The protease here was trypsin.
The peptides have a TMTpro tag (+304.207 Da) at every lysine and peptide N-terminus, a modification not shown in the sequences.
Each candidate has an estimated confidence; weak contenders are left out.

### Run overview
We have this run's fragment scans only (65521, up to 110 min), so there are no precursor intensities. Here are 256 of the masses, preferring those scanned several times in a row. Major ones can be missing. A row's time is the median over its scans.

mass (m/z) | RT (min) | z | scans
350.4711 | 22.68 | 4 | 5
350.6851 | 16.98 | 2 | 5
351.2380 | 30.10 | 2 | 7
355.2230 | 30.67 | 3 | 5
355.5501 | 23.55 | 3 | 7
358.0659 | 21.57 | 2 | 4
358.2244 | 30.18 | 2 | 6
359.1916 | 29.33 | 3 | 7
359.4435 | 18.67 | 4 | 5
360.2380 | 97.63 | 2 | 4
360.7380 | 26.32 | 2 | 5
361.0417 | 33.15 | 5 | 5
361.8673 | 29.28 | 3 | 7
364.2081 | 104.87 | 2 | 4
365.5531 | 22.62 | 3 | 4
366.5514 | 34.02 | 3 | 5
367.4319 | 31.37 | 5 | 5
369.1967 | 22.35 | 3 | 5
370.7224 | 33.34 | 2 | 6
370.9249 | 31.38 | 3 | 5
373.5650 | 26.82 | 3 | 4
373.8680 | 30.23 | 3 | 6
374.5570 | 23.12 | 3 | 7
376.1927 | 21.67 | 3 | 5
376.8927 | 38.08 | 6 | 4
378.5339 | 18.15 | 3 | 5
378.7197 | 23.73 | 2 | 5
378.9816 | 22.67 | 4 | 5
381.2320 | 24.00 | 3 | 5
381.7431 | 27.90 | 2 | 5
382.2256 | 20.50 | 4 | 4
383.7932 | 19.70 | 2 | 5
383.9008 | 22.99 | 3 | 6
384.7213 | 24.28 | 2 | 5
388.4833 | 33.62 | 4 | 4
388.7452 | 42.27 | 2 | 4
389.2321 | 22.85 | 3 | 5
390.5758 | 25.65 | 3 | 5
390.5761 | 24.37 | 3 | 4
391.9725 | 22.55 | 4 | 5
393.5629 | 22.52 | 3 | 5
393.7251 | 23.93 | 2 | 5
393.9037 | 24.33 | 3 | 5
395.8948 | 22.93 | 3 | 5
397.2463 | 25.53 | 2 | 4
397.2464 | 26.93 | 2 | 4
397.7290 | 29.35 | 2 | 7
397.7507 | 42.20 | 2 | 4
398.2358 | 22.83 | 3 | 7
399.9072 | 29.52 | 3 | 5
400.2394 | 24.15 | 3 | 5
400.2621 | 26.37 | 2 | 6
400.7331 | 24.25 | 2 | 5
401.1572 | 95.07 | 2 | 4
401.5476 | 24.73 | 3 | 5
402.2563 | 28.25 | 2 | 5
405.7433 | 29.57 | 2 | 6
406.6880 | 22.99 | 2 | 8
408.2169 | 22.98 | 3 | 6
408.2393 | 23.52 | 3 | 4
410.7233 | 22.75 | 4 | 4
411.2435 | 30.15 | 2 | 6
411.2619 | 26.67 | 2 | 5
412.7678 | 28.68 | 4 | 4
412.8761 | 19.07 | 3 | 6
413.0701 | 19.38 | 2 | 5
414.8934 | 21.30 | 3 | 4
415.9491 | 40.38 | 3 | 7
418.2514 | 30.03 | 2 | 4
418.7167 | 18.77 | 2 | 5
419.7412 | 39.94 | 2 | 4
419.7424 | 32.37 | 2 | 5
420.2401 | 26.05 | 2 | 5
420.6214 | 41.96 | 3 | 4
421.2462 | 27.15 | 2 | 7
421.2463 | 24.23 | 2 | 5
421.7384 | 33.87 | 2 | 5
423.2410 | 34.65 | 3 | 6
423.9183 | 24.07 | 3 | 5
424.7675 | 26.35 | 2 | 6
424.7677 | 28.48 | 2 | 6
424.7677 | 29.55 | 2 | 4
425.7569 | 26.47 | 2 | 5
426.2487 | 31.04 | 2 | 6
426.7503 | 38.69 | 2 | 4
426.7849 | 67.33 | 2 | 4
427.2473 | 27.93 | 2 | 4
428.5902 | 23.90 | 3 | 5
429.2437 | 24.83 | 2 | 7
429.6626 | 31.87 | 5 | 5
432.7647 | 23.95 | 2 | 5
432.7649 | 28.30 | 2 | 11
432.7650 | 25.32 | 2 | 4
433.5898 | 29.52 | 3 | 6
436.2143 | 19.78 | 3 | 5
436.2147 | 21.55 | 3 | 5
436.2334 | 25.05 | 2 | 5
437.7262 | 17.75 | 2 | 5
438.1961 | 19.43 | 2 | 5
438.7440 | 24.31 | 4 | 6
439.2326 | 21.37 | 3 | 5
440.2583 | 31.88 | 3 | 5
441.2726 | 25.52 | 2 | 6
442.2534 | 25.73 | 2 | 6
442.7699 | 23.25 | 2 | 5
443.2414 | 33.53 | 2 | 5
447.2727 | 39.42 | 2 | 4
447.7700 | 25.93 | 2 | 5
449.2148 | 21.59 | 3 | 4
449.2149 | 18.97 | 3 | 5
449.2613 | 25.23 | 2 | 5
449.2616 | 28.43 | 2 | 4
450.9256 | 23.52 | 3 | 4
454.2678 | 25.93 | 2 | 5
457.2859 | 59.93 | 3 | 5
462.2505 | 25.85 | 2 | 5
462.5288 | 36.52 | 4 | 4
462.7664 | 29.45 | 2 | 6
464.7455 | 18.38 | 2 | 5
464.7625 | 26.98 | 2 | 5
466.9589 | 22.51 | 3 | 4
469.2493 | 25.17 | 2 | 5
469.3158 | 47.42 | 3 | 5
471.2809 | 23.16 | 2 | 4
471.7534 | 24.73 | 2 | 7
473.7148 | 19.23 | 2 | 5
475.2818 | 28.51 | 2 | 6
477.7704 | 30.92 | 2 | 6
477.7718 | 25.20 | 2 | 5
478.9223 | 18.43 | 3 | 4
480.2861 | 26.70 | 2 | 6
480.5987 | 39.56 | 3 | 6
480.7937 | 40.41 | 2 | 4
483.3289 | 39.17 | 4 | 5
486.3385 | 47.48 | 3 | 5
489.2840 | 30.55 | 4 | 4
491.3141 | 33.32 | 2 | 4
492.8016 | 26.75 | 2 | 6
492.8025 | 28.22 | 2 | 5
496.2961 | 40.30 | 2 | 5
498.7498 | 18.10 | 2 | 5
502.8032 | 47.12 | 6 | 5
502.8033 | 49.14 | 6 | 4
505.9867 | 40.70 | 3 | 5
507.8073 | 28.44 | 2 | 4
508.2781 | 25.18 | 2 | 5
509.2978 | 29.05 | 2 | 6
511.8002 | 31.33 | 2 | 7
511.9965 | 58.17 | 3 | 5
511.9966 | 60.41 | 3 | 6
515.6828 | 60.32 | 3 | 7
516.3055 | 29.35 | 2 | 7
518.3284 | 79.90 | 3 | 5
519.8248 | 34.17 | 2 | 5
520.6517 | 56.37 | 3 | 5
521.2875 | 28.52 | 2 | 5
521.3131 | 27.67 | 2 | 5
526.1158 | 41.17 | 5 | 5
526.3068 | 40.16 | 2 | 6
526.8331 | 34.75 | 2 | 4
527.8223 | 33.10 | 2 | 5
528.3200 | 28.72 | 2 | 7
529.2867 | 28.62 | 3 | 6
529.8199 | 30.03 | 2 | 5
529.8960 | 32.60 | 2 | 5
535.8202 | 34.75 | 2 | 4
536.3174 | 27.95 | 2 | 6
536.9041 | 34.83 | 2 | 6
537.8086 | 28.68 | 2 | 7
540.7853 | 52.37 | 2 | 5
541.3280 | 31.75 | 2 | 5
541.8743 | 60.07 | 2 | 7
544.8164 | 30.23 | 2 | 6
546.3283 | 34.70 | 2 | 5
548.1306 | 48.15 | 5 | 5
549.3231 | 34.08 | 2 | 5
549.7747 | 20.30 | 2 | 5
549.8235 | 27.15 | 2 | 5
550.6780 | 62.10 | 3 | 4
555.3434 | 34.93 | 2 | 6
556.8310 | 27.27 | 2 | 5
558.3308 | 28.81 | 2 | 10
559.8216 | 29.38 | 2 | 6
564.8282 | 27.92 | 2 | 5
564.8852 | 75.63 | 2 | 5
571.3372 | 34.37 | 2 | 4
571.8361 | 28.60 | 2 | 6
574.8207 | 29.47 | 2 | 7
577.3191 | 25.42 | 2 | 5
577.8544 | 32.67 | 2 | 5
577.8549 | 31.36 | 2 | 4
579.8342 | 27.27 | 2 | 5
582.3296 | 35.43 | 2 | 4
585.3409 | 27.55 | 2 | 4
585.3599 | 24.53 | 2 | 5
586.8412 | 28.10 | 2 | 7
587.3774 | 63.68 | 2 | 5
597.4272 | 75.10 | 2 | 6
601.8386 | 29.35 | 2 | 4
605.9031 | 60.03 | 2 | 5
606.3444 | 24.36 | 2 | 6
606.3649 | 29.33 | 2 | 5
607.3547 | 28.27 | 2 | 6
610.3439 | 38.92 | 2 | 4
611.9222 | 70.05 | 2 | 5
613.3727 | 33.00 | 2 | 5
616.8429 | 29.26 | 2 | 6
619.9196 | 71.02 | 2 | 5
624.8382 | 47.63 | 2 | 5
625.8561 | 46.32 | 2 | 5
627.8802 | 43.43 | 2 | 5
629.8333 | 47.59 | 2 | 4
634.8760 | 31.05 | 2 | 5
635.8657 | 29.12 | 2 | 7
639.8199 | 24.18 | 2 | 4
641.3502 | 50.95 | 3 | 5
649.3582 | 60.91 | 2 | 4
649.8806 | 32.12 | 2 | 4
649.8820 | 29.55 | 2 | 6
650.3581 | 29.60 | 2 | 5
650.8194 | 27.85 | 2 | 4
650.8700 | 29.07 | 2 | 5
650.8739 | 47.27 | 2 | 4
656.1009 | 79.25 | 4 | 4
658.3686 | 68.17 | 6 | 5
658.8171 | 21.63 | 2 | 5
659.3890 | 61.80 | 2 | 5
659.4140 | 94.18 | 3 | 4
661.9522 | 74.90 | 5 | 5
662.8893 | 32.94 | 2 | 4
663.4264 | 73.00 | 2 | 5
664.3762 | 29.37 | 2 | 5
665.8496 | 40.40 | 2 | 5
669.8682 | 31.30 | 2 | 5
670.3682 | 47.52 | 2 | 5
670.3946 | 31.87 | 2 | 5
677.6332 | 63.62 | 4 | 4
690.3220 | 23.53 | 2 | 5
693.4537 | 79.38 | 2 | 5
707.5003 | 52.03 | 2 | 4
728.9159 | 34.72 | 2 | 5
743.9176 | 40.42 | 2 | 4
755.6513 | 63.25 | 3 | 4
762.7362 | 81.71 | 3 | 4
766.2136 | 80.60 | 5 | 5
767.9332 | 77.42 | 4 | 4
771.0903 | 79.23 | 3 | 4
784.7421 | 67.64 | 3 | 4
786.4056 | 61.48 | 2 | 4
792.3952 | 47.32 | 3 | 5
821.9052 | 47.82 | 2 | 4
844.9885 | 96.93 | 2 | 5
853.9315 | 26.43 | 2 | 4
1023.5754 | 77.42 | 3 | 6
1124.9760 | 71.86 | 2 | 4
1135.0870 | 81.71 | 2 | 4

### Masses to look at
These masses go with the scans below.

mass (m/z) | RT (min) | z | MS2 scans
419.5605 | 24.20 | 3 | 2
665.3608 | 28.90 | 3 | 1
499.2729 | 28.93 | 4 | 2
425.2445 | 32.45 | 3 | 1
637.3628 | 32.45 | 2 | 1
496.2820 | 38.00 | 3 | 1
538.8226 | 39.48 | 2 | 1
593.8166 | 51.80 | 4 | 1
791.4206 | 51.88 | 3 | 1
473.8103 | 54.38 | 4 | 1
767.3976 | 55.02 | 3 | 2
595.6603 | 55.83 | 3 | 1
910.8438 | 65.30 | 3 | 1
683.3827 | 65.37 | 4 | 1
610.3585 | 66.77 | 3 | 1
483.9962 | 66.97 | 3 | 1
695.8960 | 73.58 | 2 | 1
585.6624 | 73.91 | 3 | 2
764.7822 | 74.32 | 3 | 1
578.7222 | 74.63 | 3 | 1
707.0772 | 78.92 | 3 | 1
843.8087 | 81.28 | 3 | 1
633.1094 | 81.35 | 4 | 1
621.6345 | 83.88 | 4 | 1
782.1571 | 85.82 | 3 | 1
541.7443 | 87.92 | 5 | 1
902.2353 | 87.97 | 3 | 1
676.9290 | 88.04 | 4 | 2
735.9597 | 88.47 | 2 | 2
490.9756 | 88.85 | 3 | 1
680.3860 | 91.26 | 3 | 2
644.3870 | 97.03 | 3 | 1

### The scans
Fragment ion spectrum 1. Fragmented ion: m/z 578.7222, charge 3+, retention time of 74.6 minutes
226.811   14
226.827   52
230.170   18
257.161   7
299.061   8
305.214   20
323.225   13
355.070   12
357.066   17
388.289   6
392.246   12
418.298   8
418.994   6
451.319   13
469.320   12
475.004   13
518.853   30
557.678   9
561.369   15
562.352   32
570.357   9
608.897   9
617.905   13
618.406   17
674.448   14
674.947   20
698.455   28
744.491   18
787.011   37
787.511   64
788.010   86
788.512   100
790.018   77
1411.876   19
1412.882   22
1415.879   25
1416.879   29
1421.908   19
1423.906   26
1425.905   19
Top candidate: SLKVPTLLVR
ID confidence: 0.75
Assigned peaks:
mz,ion
257.161,y2-NH3
305.214,tag ion
392.246,b1
469.320,b3++
518.853,b4++
608.897,b6-H2O++
617.905,b6++
618.406,b6++ isotope
674.448,b7++
674.947,b7++ isotope
698.455,y6

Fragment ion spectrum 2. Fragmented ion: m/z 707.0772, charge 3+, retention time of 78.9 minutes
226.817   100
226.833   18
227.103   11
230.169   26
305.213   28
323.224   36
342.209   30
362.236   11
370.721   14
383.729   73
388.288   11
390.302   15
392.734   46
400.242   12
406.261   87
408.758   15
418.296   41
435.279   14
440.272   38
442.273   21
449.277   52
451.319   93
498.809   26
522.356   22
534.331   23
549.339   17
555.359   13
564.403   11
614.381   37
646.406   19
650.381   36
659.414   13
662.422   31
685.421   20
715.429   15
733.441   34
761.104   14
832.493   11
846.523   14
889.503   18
Top candidate: HLQTLVAYGFAYK
ID confidence: 0.99
Assigned peaks:
mz,ion
305.213,tag ion
342.209,b3++
383.729,b4-H2O++
392.734,b4++
440.272,b5-H2O++
442.273,b1
449.277,b5++
451.319,y1
498.809,b6++
534.331,b7++
555.359,b2
614.381,y2
685.421,y3
832.493,y4
889.503,y5

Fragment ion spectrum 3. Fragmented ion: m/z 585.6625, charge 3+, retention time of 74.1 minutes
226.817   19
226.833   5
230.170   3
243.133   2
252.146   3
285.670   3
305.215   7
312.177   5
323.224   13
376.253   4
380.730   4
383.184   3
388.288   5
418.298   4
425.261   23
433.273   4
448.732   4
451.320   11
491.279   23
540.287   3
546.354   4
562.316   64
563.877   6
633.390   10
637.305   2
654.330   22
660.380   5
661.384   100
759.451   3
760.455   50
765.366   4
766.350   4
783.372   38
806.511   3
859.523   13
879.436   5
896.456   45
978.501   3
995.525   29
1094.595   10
Top candidate: ADAVVVLENDLHR
ID confidence: 0.99
Assigned peaks:
mz,ion
243.133,internal LE
305.215,tag ion
312.177,y2
376.253,b1
383.184,y6-H2O++
425.261,y3
448.732,y7++
491.279,b2
540.287,y4
562.316,b3
633.390,a4
637.305,y5-NH3
654.330,y5
661.384,b4
760.455,b5
765.366,y6-H2O
766.350,y6-NH3
783.372,y6
859.523,b6
879.436,y7-NH3
896.456,y7
978.501,y8-NH3
995.525,y8
1094.595,y9

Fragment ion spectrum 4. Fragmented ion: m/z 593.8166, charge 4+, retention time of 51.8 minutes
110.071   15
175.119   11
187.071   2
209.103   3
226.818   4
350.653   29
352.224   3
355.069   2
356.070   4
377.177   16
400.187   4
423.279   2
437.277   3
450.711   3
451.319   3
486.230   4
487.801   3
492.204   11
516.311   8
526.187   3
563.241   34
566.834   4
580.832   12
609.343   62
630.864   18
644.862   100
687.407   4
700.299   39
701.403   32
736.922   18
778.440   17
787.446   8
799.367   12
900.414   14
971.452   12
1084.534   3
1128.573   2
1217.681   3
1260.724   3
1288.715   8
Top candidate: RIEAVTGEGAIATVHADSDR
ID confidence: 0.99
Assigned peaks:
mz,ion
110.071,imm(H)
175.119,y1
187.071,internal GE
209.103,internal HA
350.653,y6++
352.224,b3++
377.177,y3
400.187,y7++
437.277,b5++
450.711,y8++
486.230,y9++
487.801,b6++
492.204,y4
516.311,b7++
563.241,y5
580.832,b8++
609.343,b9++
644.862,b10++
700.299,y6
701.403,b11++
736.922,b12++
778.440,b13-H2O++
787.446,b13++
799.367,y7
900.414,y8
971.452,y9
1084.534,y10
1217.681,b9
1260.724,a10
1288.715,b10

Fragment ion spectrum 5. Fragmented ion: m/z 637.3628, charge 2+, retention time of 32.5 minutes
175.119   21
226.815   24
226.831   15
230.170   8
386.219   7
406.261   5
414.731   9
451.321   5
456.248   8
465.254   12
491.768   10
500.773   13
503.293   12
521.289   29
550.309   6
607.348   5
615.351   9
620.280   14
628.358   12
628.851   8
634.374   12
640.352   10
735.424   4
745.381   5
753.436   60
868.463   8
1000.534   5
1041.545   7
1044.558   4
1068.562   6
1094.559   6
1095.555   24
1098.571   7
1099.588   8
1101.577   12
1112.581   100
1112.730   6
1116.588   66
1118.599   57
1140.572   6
Top candidate: TDLHGTAVR
ID confidence: 0.99
Assigned peaks:
mz,ion
175.119,y1
386.219,b4++
406.261,b1
414.731,b5++
456.248,b6-H2O++
465.254,b6++
491.768,b7-H2O++
500.773,b7++
503.293,y5
521.289,b2
550.309,b8++
628.358,p-H2O++
628.851,p-NH3++
634.374,b3
640.352,y6
735.424,y7-H2O
753.436,y7
868.463,y8
1000.534,b7

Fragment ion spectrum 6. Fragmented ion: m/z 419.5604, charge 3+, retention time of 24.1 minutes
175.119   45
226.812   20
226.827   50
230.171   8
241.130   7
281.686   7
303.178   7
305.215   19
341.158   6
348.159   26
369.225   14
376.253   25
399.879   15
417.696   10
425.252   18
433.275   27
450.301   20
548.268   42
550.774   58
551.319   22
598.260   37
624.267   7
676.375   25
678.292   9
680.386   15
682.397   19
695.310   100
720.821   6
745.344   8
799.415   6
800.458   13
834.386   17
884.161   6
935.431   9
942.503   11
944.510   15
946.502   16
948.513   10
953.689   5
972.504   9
Top candidate: no reliable match

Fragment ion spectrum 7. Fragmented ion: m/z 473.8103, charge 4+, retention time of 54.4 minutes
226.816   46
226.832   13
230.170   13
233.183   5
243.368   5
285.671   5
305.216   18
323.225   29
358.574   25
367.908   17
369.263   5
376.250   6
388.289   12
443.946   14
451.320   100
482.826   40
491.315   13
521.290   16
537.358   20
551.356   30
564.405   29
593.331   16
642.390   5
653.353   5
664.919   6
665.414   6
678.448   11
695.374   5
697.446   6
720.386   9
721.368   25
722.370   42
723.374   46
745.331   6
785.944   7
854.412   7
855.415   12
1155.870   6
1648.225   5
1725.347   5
Top candidate: KLGGHLNIK
ID confidence: 0.99
Assigned peaks:
mz,ion
305.216,tag ion
367.908,b5+++
369.263,b1++
451.320,y1
482.826,b4++
551.356,b5++
564.405,y2
664.919,b7++
678.448,y3

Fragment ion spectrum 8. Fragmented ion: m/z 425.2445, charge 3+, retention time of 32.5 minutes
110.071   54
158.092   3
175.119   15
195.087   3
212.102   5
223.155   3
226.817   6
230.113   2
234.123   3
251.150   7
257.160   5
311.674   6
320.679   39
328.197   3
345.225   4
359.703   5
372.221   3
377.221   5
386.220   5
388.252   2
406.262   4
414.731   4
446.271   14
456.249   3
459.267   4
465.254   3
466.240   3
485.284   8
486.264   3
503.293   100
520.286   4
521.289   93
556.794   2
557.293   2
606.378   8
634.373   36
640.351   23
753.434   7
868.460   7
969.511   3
Same neutral mass as scan 5, at another charge and at about the same time. Shared peaks include scan 5's b4++, b5++, b6++, y1, y5, y6, y7 and y8.
Top candidate: TDLHGTAVR
ID confidence: 0.99
Assigned peaks:
mz,ion
110.071,imm(H)
158.092,y1-NH3
175.119,y1
195.087,internal HG
212.102,internal GTA-H2O
223.155,internal LH-CO
230.113,internal GTA
251.150,internal LH
257.160,y2-NH3
311.674,y6-H2O++
320.679,y6++
328.197,y3-NH3
345.225,y3
377.221,y7++
386.220,b4++
406.262,b1
414.731,b5++
446.271,y4
456.249,b6-H2O++
465.254,b6++
485.284,y5-H2O
486.264,y5-NH3
503.293,y5
521.289,b2
606.378,a3
634.373,b3
640.351,y6
753.434,y7
868.460,y8

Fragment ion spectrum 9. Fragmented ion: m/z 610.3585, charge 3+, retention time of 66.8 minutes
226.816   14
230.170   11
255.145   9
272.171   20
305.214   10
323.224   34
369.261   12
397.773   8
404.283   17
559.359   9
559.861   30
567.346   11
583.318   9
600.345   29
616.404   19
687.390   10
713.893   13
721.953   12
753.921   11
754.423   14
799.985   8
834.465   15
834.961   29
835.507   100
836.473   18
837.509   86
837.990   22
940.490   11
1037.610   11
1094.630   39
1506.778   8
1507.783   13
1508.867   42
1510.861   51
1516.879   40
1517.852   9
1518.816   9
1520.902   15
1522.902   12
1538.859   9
Top candidate: unassigned

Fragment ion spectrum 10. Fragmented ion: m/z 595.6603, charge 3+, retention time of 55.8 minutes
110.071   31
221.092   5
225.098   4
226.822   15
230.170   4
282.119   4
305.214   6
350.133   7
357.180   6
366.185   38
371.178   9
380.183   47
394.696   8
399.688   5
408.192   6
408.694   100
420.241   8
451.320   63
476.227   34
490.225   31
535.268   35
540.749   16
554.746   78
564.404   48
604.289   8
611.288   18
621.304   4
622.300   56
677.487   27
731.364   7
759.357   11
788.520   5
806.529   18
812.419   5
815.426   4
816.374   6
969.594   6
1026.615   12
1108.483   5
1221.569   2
Top candidate: DDSHGYELIK
ID confidence: 0.99
Assigned peaks:
mz,ion
110.071,imm(H)
221.092,internal GY
225.098,internal SH
282.119,internal SHG
305.214,tag ion
350.133,internal GYE
371.178,b4-H2O++
380.183,b4++
399.688,b5-H2O++
408.694,b5++
420.241,b1
451.320,y1
490.225,b6++
535.268,b2
554.746,b7++
564.404,y2
604.289,b3-H2O
611.288,b8++
622.300,b3
677.487,y3
731.364,a4
759.357,b4
788.520,y4-H2O
806.529,y4
816.374,b5
969.594,y5
1026.615,y6
1108.483,b7
1221.569,b8

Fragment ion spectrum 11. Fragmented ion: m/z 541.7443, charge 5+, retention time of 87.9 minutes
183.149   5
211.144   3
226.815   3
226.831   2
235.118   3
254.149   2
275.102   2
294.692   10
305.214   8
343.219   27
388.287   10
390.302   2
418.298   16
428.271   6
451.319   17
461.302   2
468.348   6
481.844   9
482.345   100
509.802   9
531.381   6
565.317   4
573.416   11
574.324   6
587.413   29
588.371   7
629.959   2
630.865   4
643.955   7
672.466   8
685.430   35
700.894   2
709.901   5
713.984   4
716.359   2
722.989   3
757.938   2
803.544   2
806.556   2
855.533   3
Top candidate: LIKPLLGTLEYGLPHK
ID confidence: 0.99
Assigned peaks:
mz,ion
183.149,internal PL-CO
211.144,internal PL
235.118,internal PH
294.692,y2++
305.214,tag ion
343.219,y3++
390.302,a1
418.298,b1
428.271,y5++
451.319,y1
482.345,b3++
509.802,y6++
531.381,b2
565.317,y7-H2O++
574.324,y7++
587.413,b5++
630.865,y8++
643.955,b6++
672.466,b7++
685.430,y3
700.894,y10-H2O++
709.901,y10++
713.984,b8-H2O++
722.989,b8++
855.533,y5

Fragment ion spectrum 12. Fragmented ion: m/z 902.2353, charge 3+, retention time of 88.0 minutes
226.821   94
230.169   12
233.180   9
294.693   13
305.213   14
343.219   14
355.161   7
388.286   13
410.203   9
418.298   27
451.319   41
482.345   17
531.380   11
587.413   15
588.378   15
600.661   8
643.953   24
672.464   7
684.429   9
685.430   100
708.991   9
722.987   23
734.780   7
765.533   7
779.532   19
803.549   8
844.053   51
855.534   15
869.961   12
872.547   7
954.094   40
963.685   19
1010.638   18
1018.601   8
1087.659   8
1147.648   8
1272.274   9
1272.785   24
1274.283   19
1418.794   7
Same neutral mass as scan 11, in a different charge state and at about the same time. Shared peaks include scan 11's b6++, b7++, b8++, y1, y2++, y3, y3++ and y5.
Top candidate: LIKPLLGTLEYGLPHK
ID confidence: 0.99
Assigned peaks:
mz,ion
294.693,y2++
305.213,tag ion
343.219,y3++
418.298,b1
451.319,y1
482.345,b3++
531.380,b2
587.413,b5++
588.378,y2
643.953,b6++
672.464,b7++
685.430,y3
722.987,b8++
779.532,b9++
844.053,b10++
855.534,y5
954.094,b12++
963.685,b3
1010.638,b13++
1018.601,y6
1087.659,y14++
1147.648,y7
1418.794,y10

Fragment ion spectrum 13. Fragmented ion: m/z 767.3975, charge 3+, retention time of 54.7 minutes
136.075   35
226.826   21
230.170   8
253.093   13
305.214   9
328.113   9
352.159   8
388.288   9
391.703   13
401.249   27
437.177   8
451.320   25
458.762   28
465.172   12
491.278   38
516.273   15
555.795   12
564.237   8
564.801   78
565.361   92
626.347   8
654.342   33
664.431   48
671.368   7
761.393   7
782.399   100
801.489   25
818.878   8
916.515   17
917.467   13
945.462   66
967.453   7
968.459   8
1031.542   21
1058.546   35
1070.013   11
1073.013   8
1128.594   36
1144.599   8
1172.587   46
Top candidate: GEYQYLNPN(+0.98)DHVNK
ID confidence: 0.99
Assigned peaks:
mz,ion
136.075,imm(Y)
253.093,internal DH
305.214,tag ion
328.113,internal PN(+0.98)D
352.159,internal DHV
401.249,y4++
451.320,y1
458.762,y5++
465.172,internal PN(+0.98)DH
491.278,b2
516.273,y6++
555.795,y7-H2O++
564.237,internal PN(+0.98)DHV
564.801,y7++
565.361,y2
626.347,a3
654.342,b3
664.431,y3
761.393,p-H2O+++
782.399,b4
801.489,y4
818.878,b11++
916.515,y5
917.467,a5
945.462,b5
1031.542,y6
1058.546,b6
1128.594,y7
1144.599,a7
1172.587,b7

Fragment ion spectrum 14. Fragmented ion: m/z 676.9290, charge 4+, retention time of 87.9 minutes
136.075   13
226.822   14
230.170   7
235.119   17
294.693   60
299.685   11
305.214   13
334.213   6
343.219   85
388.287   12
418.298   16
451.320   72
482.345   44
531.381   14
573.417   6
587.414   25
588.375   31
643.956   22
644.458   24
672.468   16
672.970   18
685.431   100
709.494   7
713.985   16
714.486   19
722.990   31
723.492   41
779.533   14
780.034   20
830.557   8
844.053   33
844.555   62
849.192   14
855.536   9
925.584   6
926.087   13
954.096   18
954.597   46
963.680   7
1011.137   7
The same neutral mass as scan 11, in a different charge state and at about the same time. Recurring here: that scan's b6++, b7++, b8++, y1, y2++, y3, y3++ and y5.
Top candidate: LIKPLLGTLEYGLPHK
ID confidence: 0.99
Assigned peaks:
mz,ion
136.075,imm(Y)
235.119,internal PH
294.693,y2++
305.214,tag ion
343.219,y3++
418.298,b1
451.320,y1
482.345,b3++
531.381,b2
587.414,b5++
588.375,y2
643.956,b6++
644.458,b6++ isotope
672.468,b7++
672.970,b7++ isotope
685.431,y3
713.985,b8-H2O++
714.486,b8-H2O++ isotope
722.990,b8++
723.492,b8++ isotope
779.533,b9++
780.034,b9++ isotope
844.053,b10++
844.555,b10++ isotope
855.536,y5
925.584,b11++
926.087,b11++ isotope
954.096,b12++
963.680,b3

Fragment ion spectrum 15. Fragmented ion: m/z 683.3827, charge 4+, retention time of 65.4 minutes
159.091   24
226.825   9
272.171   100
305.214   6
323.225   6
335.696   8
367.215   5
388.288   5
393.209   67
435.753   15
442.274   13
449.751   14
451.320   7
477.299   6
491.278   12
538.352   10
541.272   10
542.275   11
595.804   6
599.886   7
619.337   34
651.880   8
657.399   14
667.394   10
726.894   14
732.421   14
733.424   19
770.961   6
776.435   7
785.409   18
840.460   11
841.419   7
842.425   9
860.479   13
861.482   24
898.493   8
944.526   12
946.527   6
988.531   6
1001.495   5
Top candidate: HVEDIYENIDKVESK
ID confidence: 0.99
Assigned peaks:
mz,ion
305.214,tag ion
335.696,b3++
393.209,b4++
442.274,b1
449.751,b5++
451.320,y1
538.352,y2
595.804,b7++
599.886,y5++
657.399,y6++
667.394,y3
770.961,y8++
785.409,b4
898.493,b5

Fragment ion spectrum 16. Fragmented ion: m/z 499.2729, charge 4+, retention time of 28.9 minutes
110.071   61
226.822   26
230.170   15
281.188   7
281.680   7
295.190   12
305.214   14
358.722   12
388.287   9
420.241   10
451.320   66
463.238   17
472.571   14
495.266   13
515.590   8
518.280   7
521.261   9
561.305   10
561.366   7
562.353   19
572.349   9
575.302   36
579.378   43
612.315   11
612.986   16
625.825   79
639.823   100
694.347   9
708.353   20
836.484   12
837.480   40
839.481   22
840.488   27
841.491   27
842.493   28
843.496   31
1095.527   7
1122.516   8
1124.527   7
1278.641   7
Top candidate: GARPYEGNEHQK
ID confidence: 0.99
Assigned peaks:
mz,ion
110.071,imm(H)
281.680,y2-NH3++
295.190,b3++
305.214,tag ion
358.722,y3++
451.320,y1
472.571,b10+++
518.280,b7++
561.366,y2-H2O
562.353,y2-NH3
572.349,b3-NH3
575.302,b8++
579.378,y2
639.823,b9++
694.347,y9-H2O++
708.353,b10++
1278.641,b9

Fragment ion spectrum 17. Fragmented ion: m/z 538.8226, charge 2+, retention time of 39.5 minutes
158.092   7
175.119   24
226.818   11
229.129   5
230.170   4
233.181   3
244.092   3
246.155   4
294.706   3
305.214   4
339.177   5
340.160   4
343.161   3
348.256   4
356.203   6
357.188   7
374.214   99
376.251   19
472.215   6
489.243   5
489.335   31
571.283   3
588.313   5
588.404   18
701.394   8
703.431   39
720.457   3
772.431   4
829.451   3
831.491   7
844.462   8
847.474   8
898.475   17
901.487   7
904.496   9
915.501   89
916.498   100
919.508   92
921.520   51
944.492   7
Top candidate: AIVDQAR
ID confidence: 0.99
Assigned peaks:
mz,ion
158.092,y1-NH3
175.119,y1
229.129,y2-NH3
246.155,y2
305.214,tag ion
343.161,internal VDQ
348.256,a1
356.203,y3-H2O
357.188,y3-NH3
374.214,y3
376.251,b1
472.215,y4-NH3
489.243,y4
489.335,b2
571.283,y5-NH3
588.313,y5
588.404,b3
701.394,y6
703.431,b4
831.491,b5

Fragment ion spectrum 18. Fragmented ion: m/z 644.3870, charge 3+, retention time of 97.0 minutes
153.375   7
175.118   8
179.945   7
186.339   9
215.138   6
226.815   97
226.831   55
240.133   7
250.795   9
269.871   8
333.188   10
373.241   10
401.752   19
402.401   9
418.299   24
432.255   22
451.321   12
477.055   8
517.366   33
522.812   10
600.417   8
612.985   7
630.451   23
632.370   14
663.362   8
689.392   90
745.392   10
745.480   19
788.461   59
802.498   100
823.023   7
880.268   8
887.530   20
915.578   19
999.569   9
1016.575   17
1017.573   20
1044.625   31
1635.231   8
Top candidate: LVLDGIEVVGSLVGTR
ID confidence: 0.99
Assigned peaks:
mz,ion
175.118,y1
333.188,y3
418.299,b1
432.255,y4
517.366,b2
630.451,b3
632.370,y6
689.392,y7
745.480,b4
788.461,y8
802.498,b5
887.530,y9
915.578,b6
1016.575,y10
1017.573,y10 isotope
1044.625,b7

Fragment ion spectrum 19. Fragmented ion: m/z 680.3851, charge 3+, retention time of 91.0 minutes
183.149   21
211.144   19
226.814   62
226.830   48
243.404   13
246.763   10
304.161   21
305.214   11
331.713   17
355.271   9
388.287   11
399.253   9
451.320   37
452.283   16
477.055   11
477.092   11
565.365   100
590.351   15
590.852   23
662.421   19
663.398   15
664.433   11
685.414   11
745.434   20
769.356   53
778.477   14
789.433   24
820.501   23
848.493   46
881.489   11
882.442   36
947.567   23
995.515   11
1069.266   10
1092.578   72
Top candidate: FLPWVPLIGGVHDER
ID confidence: 0.99
Assigned peaks:
mz,ion
183.149,internal LP-CO
211.144,internal LP
304.161,y2
305.214,tag ion
452.283,b1
565.365,b2
662.421,b3
769.356,y7
820.501,a4
848.493,b4
882.442,y8
947.567,b5
995.515,y9
1092.578,y10

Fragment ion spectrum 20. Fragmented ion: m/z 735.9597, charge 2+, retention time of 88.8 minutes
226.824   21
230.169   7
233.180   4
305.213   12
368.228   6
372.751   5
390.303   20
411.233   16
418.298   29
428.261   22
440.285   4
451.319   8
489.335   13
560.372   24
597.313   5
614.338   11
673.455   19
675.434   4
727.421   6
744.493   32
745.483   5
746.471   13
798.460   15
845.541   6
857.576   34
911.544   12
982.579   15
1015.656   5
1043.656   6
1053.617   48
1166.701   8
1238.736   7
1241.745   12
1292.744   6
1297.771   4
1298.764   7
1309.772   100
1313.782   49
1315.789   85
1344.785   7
Top candidate: IAAIALWPVGR
ID confidence: 0.99
Assigned peaks:
mz,ion
305.213,tag ion
390.303,a1
411.233,y4-NH3
418.298,b1
428.261,y4
489.335,b2
560.372,b3
597.313,y5-NH3
614.338,y5
673.455,b4
727.421,y6
744.493,b5
798.460,y7
857.576,b6
911.544,y8
982.579,y9
1015.656,a7
1043.656,b7
1053.617,y10

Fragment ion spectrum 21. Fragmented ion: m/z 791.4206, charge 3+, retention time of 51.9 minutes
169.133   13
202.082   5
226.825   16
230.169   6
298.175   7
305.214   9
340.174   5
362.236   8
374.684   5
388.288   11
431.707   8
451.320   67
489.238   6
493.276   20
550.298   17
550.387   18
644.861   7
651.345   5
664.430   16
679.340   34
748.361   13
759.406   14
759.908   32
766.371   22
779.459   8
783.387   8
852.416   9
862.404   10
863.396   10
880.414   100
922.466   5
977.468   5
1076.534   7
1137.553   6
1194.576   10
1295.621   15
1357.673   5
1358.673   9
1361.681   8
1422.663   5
Top candidate: RIEAVTGEGAIATVHADSDR
ID confidence: 0.60
Assigned peaks:
mz,ion
305.214,tag ion
644.861,b10++
1137.553,y11-H2O
1194.576,y12-H2O

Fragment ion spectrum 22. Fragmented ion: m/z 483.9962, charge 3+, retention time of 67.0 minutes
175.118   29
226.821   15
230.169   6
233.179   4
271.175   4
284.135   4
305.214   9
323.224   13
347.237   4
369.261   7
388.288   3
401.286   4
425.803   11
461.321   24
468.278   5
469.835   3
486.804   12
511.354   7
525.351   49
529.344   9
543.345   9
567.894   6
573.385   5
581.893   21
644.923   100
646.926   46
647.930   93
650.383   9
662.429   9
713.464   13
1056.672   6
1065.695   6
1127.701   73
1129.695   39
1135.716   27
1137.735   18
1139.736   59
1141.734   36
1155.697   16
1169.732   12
Top candidate: KLAQLLR
ID confidence: 0.95
Assigned peaks:
mz,ion
175.118,y1
271.175,y2-NH3
305.214,tag ion
369.261,b1++
401.286,y3
425.803,b2++
461.321,b3++
525.351,b4++
529.344,y4
573.385,b5-NH3++
581.893,b5++
713.464,y6

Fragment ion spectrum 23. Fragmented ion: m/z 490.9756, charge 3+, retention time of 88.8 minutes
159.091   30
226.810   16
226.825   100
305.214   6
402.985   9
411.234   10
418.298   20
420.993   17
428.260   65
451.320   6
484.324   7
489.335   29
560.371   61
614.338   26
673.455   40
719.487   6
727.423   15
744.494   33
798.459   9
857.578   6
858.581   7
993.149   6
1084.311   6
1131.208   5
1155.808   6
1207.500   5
Same neutral mass as scan 20, at another charge and at about the same time. Recurring here: scan 20's b3, b4, b5, b6, y4, y5, y6 and y7.
Top candidate: IAAIALWPVGR
ID confidence: 0.99
Assigned peaks:
mz,ion
159.091,imm(W)
305.214,tag ion
411.234,y4-NH3
418.298,b1
428.260,y4
489.335,b2
560.371,b3
614.338,y5
673.455,b4
727.423,y6
744.494,b5
798.459,y7
857.578,b6

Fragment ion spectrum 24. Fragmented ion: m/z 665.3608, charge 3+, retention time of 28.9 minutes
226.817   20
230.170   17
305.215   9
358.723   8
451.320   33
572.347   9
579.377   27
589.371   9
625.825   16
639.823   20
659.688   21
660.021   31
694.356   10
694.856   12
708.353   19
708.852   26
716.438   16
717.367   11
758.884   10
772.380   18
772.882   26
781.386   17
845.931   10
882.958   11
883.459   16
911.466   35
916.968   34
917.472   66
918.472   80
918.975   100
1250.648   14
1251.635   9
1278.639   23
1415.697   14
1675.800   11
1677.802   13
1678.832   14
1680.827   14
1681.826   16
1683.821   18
The same neutral mass as scan 16, at another charge and at about the same time. The peaks in common include that scan's b9, b9++, b10++, y1, y2 and y3++.
Top candidate: GARPYEGNEHQK
ID confidence: 0.90
Assigned peaks:
mz,ion
305.215,tag ion
358.723,y3++
451.320,y1
572.347,b3-NH3
579.377,y2
589.371,b3
639.823,b9++
659.688,p-NH3+++
660.021,p-NH3+++ isotope
694.356,y9-H2O++
694.856,y9-H2O++ isotope
708.353,b10++
708.852,b10++ isotope
716.438,y3
772.380,b11++
772.882,b11++ isotope
1250.648,a9
1278.639,b9
1415.697,b10

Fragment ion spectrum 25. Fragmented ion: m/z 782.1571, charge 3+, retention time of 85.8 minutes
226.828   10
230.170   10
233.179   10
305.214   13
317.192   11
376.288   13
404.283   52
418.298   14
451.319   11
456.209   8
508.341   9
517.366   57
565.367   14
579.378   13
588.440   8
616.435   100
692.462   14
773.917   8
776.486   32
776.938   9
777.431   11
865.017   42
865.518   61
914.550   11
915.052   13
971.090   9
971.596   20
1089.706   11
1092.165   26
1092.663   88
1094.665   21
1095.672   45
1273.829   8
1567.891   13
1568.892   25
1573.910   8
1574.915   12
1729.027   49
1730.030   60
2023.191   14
Top candidate: VLVPTQEAIQKLVAAR
ID confidence: 0.90
Assigned peaks:
mz,ion
305.214,tag ion
317.192,y3
376.288,a1
404.283,b1
456.209,internal PTQE
517.366,b2
588.440,a3
616.435,b3
776.486,p-NH3+++
865.017,y13++
865.518,y13++ isotope
914.550,y14++
915.052,y14++ isotope
971.090,y15++
971.596,y15++ isotope
1089.706,y7
1273.829,y9
1729.027,y13
1730.030,y13 isotope

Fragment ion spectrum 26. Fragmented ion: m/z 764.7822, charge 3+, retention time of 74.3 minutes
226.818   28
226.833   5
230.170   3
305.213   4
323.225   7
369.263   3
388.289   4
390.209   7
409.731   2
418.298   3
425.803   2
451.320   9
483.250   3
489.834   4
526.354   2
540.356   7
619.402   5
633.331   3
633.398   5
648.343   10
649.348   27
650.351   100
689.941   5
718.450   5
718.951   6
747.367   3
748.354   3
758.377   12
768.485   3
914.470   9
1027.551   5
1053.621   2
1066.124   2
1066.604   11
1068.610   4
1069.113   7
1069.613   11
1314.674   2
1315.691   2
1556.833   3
Top candidate: KLQTWIGVPGVDQSR
ID confidence: 0.99
Assigned peaks:
mz,ion
305.213,tag ion
369.263,b1++
390.209,y3
425.803,b2++
489.834,b3++
540.356,b4++
633.398,b5++
689.941,b6++
718.450,b7++
718.951,b7++ isotope
758.377,y7
914.470,y9
1027.551,y10
1314.674,y12

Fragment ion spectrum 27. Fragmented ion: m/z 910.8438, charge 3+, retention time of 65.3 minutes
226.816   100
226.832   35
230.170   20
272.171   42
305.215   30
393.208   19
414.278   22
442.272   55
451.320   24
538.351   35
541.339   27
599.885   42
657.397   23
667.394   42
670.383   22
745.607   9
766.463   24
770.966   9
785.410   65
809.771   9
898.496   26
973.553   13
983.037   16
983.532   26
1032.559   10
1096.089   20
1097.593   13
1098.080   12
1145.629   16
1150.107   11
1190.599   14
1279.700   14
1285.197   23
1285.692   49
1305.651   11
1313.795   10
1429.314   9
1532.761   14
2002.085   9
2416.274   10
The same neutral mass as scan 15, at another charge and at about the same time. Recurring here: scan 15's b4++, b5, y1, y2, y3, y5++, y6++ and y8++.
Top candidate: HVEDIYENIDKVESK
ID confidence: 0.99
Assigned peaks:
mz,ion
305.215,tag ion
393.208,b4++
414.278,a1
442.272,b1
451.320,y1
538.351,y2
541.339,b2
599.885,y5++
657.397,y6++
667.394,y3
670.383,b3
766.463,y4
770.966,y8++
785.410,b4
898.496,b5
973.553,y11++
983.037,b11++
983.532,b11++ isotope
1032.559,b12++
1190.599,b7
1313.795,y6
1532.761,b10

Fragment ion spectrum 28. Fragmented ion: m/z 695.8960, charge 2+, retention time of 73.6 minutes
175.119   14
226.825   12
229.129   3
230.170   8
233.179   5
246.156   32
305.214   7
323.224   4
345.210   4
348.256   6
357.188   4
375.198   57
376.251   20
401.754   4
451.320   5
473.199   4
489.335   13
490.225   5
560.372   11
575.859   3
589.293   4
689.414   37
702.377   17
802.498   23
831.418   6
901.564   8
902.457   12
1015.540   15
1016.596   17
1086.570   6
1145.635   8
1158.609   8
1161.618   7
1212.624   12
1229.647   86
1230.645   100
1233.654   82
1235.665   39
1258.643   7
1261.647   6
Top candidate: ALAEIVDEAR
ID confidence: 0.99
Assigned peaks:
mz,ion
175.119,y1
229.129,y2-NH3
246.156,y2
305.214,tag ion
348.256,a1
357.188,y3-H2O
375.198,y3
376.251,b1
473.199,y4-NH3
489.335,b2
490.225,y4
560.372,b3
589.293,y5
689.414,b4
702.377,y6
802.498,b5
831.418,y7
901.564,b6
902.457,y8
1015.540,y9
1016.596,b7
1145.635,b8

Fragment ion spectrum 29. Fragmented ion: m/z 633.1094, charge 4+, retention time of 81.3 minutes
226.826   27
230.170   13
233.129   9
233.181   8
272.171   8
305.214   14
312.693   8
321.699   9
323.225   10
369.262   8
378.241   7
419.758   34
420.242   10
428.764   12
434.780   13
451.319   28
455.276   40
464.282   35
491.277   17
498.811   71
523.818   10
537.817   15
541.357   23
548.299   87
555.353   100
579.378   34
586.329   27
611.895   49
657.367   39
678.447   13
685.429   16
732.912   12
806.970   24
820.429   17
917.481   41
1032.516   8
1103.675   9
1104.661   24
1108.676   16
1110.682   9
Top candidate: KMQIIFQDPYASLNPR
ID confidence: 0.99
Assigned peaks:
mz,ion
272.171,y2
305.214,tag ion
369.262,b1++
434.780,b2++
498.811,b3++
555.353,b4++
586.329,y5
611.895,b5++
657.367,y6
685.429,b6++
806.970,b8++
820.429,y7
917.481,y8
1032.516,y9

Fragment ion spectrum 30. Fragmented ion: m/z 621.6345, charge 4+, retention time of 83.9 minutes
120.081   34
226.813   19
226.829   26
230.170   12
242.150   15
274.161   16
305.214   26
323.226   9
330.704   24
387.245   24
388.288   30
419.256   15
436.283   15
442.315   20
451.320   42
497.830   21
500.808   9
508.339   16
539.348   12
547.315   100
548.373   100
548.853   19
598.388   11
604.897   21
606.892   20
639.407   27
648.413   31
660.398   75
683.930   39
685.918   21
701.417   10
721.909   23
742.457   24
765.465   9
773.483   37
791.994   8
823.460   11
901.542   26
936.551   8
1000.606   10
Top candidate: NQILQVLQFKDPK
ID confidence: 0.99
Assigned peaks:
mz,ion
120.081,imm(F)
242.150,internal QI
305.214,tag ion
419.256,b1
451.320,y1
539.348,y4-H2O++
547.315,b2
548.373,y2
660.398,b3
685.918,y6++
742.457,y7++
773.483,b4
791.994,y8++
823.460,internal QFKD
901.542,b5
1000.606,b6

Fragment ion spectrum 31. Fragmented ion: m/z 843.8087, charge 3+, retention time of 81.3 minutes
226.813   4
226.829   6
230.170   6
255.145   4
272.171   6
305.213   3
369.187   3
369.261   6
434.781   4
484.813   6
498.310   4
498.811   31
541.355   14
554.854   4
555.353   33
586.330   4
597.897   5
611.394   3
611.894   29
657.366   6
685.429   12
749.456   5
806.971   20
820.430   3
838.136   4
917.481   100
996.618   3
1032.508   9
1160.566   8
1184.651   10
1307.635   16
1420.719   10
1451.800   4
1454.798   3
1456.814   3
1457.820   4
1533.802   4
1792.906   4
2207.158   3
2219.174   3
The same neutral mass as scan 29, at another charge and at about the same time. Shared peaks include scan 29's b6++, b8++, y2, y5, y6, y7, y8 and y9.
Top candidate: KMQIIFQDPYASLNPR
ID confidence: 0.99
Assigned peaks:
mz,ion
255.145,y2-NH3
272.171,y2
305.213,tag ion
369.187,y3-NH3
369.261,b1++
434.781,b2++
498.811,b3++
555.353,b4++
586.330,y5
611.894,b5++
657.366,y6
685.429,b6++
749.456,b7++
806.971,b8++
820.430,y7
838.136,p-NH3+++
917.481,y8
996.618,b3
1032.508,y9
1160.566,y10
1307.635,y11
1420.719,y12
1533.802,y13
1792.906,y15

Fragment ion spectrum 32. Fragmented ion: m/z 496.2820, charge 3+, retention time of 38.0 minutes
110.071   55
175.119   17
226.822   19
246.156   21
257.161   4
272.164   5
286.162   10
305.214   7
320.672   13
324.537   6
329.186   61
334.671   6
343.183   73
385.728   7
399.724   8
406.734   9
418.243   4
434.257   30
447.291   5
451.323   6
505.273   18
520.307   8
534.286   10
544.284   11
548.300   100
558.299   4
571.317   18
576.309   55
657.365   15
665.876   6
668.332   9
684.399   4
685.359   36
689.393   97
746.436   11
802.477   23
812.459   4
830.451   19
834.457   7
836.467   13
Top candidate: ENHIIASGSVR
ID confidence: 0.99
Assigned peaks:
mz,ion
110.071,imm(H)
175.119,y1
257.161,y2-NH3
305.214,tag ion
334.671,b3-NH3++
343.183,b3++
399.724,b4++
418.243,y4
434.257,b1
505.273,y5
520.307,a2
548.300,b2
558.299,y6-H2O
576.309,y6
657.365,a3
668.332,b3-NH3
685.359,b3
689.393,y7
802.477,y8

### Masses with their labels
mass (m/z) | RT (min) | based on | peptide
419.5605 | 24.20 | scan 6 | no label
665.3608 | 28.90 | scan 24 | GARPYEGNEHQK
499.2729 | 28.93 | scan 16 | GARPYEGNEHQK
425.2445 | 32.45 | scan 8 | TDLHGTAVR
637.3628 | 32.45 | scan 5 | TDLHGTAVR
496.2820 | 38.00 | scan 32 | ENHIIASGSVR
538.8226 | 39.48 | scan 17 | AIVDQAR
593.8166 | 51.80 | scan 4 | RIEAVTGEGAIATVHADSDR
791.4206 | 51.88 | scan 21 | RIEAVTGEGAIATVHADSDR (uncertain)
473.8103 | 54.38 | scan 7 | KLGGHLNIK
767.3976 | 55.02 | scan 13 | GEYQYLNPN(+0.98)DHVNK
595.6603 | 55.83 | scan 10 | DDSHGYELIK
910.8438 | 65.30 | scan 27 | HVEDIYENIDKVESK
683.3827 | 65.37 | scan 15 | HVEDIYENIDKVESK
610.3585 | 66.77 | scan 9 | no label
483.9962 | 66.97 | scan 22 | KLAQLLR
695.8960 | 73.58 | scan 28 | ALAEIVDEAR
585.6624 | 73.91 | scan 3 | ADAVVVLENDLHR
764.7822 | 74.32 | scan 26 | KLQTWIGVPGVDQSR
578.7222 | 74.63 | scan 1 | SLKVPTLLVR (uncertain)
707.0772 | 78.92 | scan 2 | HLQTLVAYGFAYK
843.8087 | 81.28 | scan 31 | KMQIIFQDPYASLNPR
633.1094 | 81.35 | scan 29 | KMQIIFQDPYASLNPR
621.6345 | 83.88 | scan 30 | NQILQVLQFKDPK
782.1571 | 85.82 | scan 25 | VLVPTQEAIQKLVAAR
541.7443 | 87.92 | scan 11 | LIKPLLGTLEYGLPHK
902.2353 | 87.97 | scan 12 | LIKPLLGTLEYGLPHK
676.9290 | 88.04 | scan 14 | LIKPLLGTLEYGLPHK
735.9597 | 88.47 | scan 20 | IAAIALWPVGR
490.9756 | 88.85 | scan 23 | IAAIALWPVGR
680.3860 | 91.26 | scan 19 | FLPWVPLIGGVHDER
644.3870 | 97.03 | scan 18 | LVLDGIEVVGSLVGTR